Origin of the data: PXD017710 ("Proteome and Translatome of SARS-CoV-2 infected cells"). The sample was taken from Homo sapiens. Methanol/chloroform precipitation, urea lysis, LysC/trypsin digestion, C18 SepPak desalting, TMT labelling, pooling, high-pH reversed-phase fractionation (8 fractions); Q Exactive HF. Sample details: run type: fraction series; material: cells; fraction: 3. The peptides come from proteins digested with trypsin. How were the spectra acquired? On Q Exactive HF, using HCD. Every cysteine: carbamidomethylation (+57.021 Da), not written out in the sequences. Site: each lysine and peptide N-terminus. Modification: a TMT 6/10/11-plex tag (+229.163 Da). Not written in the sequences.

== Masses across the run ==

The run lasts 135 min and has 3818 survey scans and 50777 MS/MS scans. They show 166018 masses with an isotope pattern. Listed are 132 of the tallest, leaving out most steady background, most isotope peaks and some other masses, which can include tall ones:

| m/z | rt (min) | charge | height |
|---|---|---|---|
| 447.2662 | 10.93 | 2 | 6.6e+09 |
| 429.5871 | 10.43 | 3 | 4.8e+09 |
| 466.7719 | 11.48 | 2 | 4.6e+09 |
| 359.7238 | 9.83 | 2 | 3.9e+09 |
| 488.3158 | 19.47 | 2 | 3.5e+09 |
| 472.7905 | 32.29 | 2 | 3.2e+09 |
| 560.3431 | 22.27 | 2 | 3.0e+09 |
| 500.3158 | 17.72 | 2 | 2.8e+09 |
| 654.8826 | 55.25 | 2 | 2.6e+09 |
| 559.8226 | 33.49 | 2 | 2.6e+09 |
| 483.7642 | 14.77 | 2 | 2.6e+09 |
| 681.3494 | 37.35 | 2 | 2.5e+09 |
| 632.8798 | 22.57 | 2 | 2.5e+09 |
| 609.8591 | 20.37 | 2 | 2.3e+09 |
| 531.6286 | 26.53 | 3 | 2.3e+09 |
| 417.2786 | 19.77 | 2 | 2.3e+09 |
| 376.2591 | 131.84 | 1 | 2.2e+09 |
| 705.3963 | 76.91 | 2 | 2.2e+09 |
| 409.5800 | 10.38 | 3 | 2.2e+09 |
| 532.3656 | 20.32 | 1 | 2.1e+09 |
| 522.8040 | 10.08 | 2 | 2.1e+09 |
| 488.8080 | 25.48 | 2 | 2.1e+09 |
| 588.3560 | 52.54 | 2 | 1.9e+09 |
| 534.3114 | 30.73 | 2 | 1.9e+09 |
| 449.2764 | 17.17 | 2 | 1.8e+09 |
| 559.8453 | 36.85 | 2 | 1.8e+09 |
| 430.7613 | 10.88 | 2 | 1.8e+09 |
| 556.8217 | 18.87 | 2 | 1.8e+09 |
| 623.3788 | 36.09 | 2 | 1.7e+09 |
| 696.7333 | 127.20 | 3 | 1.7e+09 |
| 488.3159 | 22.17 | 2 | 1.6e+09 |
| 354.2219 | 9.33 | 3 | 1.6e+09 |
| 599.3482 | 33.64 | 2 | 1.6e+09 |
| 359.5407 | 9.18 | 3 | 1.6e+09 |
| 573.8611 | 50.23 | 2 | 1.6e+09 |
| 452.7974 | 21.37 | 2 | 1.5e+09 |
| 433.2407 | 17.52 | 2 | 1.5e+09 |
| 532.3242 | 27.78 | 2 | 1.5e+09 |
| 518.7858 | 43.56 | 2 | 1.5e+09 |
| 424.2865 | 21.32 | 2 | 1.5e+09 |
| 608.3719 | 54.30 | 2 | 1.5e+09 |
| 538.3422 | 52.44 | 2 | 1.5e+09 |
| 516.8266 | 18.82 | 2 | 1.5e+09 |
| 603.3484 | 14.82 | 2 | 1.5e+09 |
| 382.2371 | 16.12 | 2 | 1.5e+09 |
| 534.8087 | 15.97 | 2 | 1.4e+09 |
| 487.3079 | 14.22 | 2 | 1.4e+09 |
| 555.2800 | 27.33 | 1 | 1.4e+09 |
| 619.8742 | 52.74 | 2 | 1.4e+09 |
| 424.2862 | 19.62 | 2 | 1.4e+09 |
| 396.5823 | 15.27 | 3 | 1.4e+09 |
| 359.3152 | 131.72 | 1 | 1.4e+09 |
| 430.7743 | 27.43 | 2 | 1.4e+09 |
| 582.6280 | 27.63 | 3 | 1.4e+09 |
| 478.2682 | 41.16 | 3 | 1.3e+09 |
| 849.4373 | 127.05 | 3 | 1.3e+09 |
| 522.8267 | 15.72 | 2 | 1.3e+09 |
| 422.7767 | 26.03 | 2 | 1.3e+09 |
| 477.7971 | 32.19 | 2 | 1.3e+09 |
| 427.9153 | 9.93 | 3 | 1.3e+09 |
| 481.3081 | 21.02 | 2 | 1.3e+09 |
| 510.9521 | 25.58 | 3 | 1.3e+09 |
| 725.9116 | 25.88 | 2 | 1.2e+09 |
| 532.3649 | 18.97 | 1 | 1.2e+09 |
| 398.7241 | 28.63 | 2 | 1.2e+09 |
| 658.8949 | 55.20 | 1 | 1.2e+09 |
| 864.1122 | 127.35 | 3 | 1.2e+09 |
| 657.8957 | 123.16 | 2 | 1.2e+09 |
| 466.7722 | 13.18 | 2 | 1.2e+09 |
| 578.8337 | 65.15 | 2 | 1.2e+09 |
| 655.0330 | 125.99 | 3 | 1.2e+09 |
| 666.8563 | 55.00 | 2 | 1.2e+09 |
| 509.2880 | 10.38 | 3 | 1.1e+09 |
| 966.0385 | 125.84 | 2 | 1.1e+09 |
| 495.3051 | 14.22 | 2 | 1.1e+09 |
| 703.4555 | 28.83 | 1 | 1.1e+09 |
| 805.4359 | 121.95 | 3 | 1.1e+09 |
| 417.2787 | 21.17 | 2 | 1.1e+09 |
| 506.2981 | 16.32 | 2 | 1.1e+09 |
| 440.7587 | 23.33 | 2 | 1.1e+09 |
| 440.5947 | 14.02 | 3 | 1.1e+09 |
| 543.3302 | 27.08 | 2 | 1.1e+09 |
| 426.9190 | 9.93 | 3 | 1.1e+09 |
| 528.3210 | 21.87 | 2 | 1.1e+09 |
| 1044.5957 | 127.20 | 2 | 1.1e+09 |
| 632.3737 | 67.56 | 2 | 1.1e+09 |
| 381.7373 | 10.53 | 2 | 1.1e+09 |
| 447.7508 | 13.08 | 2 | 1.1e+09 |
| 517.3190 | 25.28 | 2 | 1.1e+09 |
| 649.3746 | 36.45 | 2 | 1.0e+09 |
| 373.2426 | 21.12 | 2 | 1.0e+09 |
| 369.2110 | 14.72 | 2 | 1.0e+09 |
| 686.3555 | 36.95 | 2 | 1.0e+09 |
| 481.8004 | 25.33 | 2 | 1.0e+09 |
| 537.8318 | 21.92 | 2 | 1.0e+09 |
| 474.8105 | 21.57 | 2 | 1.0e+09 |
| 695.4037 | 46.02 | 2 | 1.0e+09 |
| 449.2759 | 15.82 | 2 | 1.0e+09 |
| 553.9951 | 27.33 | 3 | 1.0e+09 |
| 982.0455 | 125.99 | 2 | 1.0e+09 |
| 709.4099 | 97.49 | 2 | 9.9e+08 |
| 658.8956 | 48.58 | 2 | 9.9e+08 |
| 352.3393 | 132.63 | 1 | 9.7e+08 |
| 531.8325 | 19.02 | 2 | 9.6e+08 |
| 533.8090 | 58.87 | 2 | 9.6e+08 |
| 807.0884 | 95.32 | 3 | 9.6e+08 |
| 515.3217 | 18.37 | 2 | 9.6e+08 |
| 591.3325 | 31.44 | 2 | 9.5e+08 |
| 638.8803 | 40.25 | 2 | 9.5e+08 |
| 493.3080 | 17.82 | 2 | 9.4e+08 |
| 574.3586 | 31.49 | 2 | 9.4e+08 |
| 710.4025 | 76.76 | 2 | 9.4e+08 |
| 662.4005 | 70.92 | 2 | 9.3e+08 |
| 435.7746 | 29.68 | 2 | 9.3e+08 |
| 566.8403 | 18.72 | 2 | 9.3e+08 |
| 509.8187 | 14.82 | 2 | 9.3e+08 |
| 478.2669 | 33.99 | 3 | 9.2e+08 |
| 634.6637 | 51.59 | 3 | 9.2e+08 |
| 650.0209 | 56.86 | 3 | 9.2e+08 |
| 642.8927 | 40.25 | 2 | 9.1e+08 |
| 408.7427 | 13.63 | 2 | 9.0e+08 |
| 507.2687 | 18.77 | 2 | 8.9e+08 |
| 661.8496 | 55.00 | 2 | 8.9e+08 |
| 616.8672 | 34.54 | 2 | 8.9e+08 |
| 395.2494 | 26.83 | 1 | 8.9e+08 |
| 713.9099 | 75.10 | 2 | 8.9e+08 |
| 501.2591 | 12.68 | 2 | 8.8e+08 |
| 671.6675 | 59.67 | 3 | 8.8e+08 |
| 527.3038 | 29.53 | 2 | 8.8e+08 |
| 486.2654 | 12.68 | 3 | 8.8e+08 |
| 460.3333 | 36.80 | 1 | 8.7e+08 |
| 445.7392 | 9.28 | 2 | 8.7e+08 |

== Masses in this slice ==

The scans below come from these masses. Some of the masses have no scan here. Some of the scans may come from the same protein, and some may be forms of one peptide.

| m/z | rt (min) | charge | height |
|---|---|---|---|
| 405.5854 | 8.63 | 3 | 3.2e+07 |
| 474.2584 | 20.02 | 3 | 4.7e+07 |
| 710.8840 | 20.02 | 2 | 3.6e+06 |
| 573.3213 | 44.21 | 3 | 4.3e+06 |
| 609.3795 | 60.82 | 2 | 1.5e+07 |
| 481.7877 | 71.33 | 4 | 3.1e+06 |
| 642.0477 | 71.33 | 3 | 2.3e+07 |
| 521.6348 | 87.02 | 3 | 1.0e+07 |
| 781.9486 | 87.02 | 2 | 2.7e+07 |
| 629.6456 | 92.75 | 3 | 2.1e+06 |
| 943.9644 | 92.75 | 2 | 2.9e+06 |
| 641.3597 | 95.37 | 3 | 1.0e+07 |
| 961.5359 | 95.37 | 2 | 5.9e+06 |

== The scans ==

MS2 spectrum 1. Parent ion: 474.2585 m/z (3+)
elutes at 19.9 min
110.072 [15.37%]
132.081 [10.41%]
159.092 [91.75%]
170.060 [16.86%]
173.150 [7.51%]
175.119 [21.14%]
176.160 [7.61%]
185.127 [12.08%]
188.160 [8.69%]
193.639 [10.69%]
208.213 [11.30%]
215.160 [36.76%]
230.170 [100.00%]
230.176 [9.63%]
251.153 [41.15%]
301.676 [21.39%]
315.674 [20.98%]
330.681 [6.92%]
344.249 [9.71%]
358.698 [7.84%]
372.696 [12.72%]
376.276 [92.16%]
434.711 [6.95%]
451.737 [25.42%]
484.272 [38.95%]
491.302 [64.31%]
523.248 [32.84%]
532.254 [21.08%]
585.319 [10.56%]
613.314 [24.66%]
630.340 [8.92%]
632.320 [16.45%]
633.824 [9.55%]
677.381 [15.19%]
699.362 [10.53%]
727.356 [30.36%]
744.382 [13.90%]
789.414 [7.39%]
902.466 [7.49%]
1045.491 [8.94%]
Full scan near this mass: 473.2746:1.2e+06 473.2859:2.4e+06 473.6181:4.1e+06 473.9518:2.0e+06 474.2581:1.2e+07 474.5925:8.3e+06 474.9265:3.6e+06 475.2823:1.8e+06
Likeliest peptide: RDENWDK 99%
From: Synapse-associated protein 1 (SYAP1, Q96A49)
Marked peaks: 159.09 immonium W, 193.64 b1++, 230.17 whole tag, 251.15 b2++, 315.67 b3++, 330.68 y3-NH3++, 372.70 b4++, 376.28 y1, 484.27 b2-NH3, 491.30 y2, 523.25 b6++, 613.31 b3-NH3, 630.34 b3, 677.38 y3, 727.36 b4-NH3, 744.38 b4, 1045.49 b6

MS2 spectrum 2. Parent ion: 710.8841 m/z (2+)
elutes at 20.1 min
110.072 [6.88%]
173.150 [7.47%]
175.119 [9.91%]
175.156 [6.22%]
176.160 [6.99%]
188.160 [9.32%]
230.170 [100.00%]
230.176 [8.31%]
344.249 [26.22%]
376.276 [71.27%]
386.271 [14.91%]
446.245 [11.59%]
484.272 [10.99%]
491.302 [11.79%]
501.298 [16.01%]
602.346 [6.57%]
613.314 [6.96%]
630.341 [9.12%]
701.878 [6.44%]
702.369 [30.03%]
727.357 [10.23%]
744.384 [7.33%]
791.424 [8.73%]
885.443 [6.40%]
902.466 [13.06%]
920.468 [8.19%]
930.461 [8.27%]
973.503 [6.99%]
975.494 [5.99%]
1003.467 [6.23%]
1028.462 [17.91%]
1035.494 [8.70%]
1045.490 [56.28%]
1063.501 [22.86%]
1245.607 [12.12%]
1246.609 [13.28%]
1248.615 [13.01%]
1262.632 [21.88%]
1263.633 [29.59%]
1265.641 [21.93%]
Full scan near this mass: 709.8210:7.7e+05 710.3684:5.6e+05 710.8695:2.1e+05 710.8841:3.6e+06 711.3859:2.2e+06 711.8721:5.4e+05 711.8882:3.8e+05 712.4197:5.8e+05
The same neutral mass as scan 1, in a different charge state and at about the same time. The peaks in common include that scan's b3, b4, b6, y1 and y2.
Likeliest peptide: RDENWDK 99%
From: Synapse-associated protein 1 (SYAP1, Q96A49)
Marked peaks: 230.17 whole tag, 376.28 y1, 386.27 b1, 484.27 b2-NH3, 491.30 y2, 501.30 b2, 602.35 a3, 613.31 b3-NH3, 630.34 b3, 701.88 precursor-H2O++, 702.37 precursor-NH3++, 727.36 b4-NH3, 744.38 b4, 791.42 y4, 902.47 a5, 920.47 y5, 930.46 b5, 1028.46 b6-NH3, 1035.49 y6, 1045.49 b6

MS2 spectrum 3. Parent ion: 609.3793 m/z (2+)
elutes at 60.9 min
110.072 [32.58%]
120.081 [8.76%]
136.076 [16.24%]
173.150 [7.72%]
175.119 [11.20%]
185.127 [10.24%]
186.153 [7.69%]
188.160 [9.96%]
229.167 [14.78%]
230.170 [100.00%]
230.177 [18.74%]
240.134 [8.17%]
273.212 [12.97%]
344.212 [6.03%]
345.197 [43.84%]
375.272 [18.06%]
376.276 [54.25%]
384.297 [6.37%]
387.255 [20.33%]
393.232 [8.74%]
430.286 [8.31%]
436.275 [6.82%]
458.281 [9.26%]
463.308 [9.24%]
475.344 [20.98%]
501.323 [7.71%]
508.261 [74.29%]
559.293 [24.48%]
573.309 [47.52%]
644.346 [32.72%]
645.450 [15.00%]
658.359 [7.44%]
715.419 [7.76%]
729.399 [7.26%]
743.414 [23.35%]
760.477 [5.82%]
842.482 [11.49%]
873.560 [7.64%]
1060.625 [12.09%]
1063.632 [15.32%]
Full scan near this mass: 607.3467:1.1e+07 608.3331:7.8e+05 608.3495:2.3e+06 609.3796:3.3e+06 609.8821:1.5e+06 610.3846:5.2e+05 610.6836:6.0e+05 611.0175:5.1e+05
Likeliest peptide: DLDAVVK 99%
From: Transforming acidic coiled-coil-containing protein 3 (TACC3, Q9Y6A5)
Marked peaks: 230.17 whole tag, 345.20 b1, 376.28 y1, 430.29 a2, 458.28 b2, 475.34 y2, 573.31 b3, 644.35 b4, 645.45 y4, 715.42 a5, 743.41 b5, 760.48 y5, 842.48 b6, 873.56 y6

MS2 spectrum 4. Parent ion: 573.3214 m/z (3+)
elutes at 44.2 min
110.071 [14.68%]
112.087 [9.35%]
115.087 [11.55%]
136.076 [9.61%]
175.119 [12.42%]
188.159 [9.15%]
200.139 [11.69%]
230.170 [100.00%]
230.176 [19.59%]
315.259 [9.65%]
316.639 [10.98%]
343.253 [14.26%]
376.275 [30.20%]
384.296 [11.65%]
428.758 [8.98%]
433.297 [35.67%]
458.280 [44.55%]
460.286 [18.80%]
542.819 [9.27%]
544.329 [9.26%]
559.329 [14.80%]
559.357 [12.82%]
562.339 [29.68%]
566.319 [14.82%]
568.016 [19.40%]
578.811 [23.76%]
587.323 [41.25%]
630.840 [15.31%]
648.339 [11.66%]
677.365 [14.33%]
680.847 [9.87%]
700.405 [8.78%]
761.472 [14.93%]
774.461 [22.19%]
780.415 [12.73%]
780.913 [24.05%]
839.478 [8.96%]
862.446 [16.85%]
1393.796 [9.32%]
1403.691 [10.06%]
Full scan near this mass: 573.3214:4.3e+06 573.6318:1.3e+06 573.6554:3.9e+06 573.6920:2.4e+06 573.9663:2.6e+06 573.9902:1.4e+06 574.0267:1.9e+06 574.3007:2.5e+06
Likeliest peptide: LDELRGQDEGK 99%
From: Surfeit locus protein 6 (SURF6, O75683)
Marked peaks: 112.09 immonium R-NH3, 230.17 whole tag, 315.26 a1, 343.25 b1, 376.28 y1, 428.76 b5++, 433.30 y2, 458.28 b2, 544.33 y3-H2O, 559.33 a3, 562.34 y3, 566.32 y8++, 578.81 b8++, 587.32 b3, 630.84 y9++, 677.37 y4, 700.41 b4, 839.48 b5-NH3, 862.45 y6

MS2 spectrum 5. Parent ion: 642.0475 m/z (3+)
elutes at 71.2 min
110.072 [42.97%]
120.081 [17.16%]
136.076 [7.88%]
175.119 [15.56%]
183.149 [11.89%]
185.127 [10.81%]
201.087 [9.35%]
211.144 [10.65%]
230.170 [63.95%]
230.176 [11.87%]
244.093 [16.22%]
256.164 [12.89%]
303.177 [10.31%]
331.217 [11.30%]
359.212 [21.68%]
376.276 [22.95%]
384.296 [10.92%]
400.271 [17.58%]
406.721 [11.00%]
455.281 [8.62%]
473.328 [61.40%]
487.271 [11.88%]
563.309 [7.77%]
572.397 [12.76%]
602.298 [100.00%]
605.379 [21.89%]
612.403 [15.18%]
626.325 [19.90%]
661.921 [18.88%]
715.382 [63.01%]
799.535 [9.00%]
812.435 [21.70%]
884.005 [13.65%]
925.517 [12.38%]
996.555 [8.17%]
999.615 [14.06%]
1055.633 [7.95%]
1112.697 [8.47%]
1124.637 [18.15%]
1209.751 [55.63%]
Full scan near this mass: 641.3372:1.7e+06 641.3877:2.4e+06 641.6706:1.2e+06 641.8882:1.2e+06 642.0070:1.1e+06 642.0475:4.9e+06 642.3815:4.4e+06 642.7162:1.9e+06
Likeliest peptide: EQDLPLAEAVRPK 99%
From: Synapse-associated protein 1 (SYAP1, Q96A49)
Marked peaks: 183.15 internal-LP-CO, 185.13 internal-LA, 201.09 internal-AE, 211.14 internal-LP, 230.17 whole tag, 244.09 internal-QD, 331.22 a1, 359.21 b1, 376.28 y1, 400.27 y5++, 473.33 y2, 487.27 b2, 602.30 b3, 605.38 y9++, 612.40 y3-NH3, 661.92 y10++, 715.38 b4, 799.54 y5, 812.44 b5, 925.52 b6, 996.56 b7, 999.62 y7, 1112.70 y8, 1209.75 y9

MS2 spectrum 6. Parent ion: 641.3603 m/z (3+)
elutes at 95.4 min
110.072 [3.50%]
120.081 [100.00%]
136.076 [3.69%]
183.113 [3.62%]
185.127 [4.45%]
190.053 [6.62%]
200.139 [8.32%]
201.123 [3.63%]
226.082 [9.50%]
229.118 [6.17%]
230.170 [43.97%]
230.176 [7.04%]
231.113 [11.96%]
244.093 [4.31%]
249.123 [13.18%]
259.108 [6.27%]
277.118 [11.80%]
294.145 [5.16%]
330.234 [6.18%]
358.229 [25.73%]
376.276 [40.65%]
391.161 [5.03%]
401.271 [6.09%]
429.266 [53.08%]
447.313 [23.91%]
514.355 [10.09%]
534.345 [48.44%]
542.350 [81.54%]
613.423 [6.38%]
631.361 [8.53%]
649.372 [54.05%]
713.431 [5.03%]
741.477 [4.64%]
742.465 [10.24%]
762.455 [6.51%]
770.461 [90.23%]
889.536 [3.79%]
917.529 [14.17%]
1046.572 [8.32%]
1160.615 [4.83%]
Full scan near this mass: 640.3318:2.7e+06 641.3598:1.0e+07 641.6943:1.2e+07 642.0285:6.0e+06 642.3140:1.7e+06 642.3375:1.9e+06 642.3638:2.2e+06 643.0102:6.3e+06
Likeliest peptide: QALVEFENIDSAK 99%
From: Heterogeneous nuclear ribonucleoprotein L-like (HNRNPLL, Q8WVV9)
Marked peaks: 120.08 immonium F, 185.13 internal-AL, 201.12 internal-VE-CO, 226.08 internal-EN-H2O, 229.12 internal-VE, 230.17 whole tag, 244.09 internal-EN, 249.12 internal-EF-CO, 259.11 internal-EF-H2O, 277.12 internal-EF, 330.23 a1, 358.23 b1, 376.28 y1, 391.16 internal-FEN, 401.27 a2, 429.27 b2, 447.31 y2, 514.36 a3, 534.35 y3, 542.35 b3, 631.36 y4-H2O, 649.37 y4, 742.47 a5, 762.46 y5, 770.46 b5, 889.54 a6, 917.53 b6, 1046.57 b7, 1160.62 b8

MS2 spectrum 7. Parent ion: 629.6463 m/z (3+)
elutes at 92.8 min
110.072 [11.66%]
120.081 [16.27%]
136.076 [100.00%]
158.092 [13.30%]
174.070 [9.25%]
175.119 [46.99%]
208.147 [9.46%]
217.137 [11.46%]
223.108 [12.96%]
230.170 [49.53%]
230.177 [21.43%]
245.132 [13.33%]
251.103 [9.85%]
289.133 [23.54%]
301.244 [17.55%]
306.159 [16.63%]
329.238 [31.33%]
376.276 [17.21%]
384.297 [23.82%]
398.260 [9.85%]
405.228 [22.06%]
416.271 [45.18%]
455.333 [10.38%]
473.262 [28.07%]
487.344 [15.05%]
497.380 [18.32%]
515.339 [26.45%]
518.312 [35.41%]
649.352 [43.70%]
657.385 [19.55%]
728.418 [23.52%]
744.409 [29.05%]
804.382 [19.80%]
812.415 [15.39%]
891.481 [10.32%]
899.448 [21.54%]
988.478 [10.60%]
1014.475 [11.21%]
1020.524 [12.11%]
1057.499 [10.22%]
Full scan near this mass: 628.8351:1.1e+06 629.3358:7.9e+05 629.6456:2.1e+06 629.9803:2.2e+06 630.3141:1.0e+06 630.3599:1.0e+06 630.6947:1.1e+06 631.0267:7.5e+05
Likeliest peptide: VSVDNEDSYMLVMR 99%
From: Phosphatidylinositol 5-phosphate 4-kinase type-2 gamma (PIP4K2C, Q8TBX8)
Marked peaks: 136.08 immonium Y, 158.09 y1-NH3, 175.12 y1, 217.14 internal-ML-CO, 223.11 internal-SY-CO, 230.17 whole tag, 245.13 internal-ML, 251.10 internal-SY, 289.13 y2-NH3, 301.24 a1, 306.16 y2, 329.24 b1, 398.26 b2-H2O, 405.23 y3, 416.27 b2, 487.34 a3, 515.34 b3, 518.31 y4, 649.35 y5, 744.41 b5, 812.42 y6, 899.45 y7, 988.48 b7, 1014.48 y8, 1057.50 b8-H2O

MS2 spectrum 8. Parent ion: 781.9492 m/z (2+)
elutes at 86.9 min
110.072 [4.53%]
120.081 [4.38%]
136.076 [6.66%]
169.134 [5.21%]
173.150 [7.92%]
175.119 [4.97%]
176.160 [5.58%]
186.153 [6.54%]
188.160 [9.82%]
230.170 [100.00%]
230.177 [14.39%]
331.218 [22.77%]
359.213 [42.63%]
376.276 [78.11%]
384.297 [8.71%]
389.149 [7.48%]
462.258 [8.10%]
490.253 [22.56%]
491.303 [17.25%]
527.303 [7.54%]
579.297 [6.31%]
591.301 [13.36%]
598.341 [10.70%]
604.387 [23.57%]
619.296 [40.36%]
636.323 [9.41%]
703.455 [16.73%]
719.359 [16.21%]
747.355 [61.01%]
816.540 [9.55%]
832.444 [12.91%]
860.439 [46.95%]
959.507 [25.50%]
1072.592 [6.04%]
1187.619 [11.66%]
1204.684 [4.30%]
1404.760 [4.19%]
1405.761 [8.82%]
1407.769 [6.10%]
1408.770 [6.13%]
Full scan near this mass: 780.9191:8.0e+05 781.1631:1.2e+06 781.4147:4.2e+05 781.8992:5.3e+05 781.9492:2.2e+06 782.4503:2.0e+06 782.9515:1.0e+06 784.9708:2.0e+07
Likeliest peptide: EMEQLVLDK 99%
From: Synapse-associated protein 1 (SYAP1, Q96A49)
Marked peaks: 230.17 whole tag, 331.22 a1, 359.21 b1, 376.28 y1, 389.15 internal-MEQ, 462.26 a2, 490.25 b2, 491.30 y2, 591.30 a3, 604.39 y3, 619.30 b3, 703.46 y4, 719.36 a4, 747.36 b4, 816.54 y5, 832.44 a5, 860.44 b5, 959.51 b6, 1072.59 b7, 1187.62 b8, 1204.68 y8

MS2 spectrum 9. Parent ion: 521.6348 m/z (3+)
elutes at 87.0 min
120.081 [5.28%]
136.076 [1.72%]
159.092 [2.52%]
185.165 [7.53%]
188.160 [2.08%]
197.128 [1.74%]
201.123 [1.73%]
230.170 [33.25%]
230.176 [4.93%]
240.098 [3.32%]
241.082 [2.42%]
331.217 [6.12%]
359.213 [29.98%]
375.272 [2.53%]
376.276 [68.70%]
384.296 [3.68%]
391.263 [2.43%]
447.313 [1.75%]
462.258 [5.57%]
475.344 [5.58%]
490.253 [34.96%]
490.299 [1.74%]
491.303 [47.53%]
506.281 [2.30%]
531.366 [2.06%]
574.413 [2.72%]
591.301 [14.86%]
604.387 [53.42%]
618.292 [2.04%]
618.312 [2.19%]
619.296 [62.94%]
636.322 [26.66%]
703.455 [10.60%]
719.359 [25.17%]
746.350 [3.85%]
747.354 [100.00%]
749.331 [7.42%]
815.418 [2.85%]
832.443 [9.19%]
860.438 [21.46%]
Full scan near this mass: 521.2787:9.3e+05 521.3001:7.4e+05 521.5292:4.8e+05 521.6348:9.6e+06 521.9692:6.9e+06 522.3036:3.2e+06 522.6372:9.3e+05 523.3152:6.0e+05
The same neutral mass as scan 8, in a different charge state and at about the same time. Recurring here: scan 8's b2, b3, b4, b5, y1, y2, y3 and y4.
Likeliest peptide: EMEQLVLDK 99%
From: Synapse-associated protein 1 (SYAP1, Q96A49)
Marked peaks: 230.17 whole tag, 331.22 a1, 359.21 b1, 376.28 y1, 462.26 a2, 490.25 b2, 491.30 y2, 591.30 a3, 604.39 y3, 619.30 b3, 703.46 y4, 719.36 a4, 747.35 b4, 832.44 a5, 860.44 b5

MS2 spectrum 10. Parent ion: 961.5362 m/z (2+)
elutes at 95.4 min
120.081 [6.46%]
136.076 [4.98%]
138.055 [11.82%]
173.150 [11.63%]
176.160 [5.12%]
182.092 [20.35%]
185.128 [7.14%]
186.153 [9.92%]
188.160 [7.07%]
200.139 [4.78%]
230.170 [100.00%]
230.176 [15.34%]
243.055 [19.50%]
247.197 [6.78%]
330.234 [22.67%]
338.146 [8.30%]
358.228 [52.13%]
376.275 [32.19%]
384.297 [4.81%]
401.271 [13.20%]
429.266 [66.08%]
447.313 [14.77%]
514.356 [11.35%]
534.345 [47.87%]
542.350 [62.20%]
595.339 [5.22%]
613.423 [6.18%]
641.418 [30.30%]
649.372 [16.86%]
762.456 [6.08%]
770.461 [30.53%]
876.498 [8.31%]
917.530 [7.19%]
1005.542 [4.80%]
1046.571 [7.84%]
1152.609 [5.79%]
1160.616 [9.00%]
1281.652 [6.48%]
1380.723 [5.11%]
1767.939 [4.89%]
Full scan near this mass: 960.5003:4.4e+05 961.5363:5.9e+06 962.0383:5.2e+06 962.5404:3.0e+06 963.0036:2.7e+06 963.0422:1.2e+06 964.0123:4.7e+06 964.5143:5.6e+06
Same neutral mass as scan 6, at another charge and at about the same time. Shared peaks include that scan's b6, b7, b8, y1, y2, y3, y4 and y5.
Likeliest peptide: QALVEFENIDSAK 99%
From: Heterogeneous nuclear ribonucleoprotein L-like (HNRNPLL, Q8WVV9)
Marked peaks: 120.08 immonium F, 185.13 internal-AL, 230.17 whole tag, 330.23 a1, 358.23 b1, 376.28 y1, 401.27 a2, 429.27 b2, 447.31 y2, 514.36 a3, 534.35 y3, 542.35 b3, 613.42 a4, 641.42 b4, 649.37 y4, 762.46 y5, 770.46 b5, 876.50 y6, 917.53 b6, 1005.54 y7, 1046.57 b7, 1152.61 y8, 1160.62 b8, 1281.65 y9, 1380.72 y10

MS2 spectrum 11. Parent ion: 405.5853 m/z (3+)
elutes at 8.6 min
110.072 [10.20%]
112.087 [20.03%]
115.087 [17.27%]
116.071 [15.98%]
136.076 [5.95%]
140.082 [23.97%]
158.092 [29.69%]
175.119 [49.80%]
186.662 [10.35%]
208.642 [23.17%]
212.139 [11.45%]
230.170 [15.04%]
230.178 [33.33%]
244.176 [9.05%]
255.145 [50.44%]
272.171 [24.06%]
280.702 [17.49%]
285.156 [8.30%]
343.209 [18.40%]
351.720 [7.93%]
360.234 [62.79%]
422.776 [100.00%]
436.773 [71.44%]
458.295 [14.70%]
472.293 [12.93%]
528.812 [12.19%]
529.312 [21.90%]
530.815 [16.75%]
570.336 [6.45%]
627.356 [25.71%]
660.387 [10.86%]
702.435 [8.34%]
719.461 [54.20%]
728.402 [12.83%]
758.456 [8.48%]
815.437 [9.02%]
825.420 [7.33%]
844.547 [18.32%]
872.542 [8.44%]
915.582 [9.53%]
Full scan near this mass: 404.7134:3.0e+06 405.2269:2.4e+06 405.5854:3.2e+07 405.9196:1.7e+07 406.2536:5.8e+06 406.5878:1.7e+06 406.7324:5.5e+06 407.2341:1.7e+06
Likeliest peptide: no reliable match

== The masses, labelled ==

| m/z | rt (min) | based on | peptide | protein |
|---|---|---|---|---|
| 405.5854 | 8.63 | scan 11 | unlabelled | - |
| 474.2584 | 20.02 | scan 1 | RDENWDK | SYAP1 |
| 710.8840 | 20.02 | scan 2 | RDENWDK | SYAP1 |
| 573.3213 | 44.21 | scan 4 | LDELRGQDEGK | SURF6 |
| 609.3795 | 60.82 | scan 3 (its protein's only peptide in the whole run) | DLDAVVK | TACC3 (rests on one peptide) |
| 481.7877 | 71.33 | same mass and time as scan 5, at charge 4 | EQDLPLAEAVRPK | SYAP1 |
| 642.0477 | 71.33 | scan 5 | EQDLPLAEAVRPK | SYAP1 |
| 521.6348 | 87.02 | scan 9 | EMEQLVLDK | SYAP1 |
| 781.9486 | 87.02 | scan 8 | EMEQLVLDK | SYAP1 |
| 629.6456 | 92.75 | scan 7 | VSVDNEDSYMLVMR | PIP4K2C |
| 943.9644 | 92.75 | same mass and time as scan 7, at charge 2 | VSVDNEDSYMLVMR | PIP4K2C |
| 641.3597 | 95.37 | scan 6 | QALVEFENIDSAK | HNRNPLL |
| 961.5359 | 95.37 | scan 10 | QALVEFENIDSAK | HNRNPLL |

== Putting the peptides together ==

- Scans 1, 2, 5, 8 and 9: 3 peptides of Synapse-associated protein 1 (SYAP1, Q96A49). These scans cover residues 235-247, 293-301 and 336-342 of its 352 residues.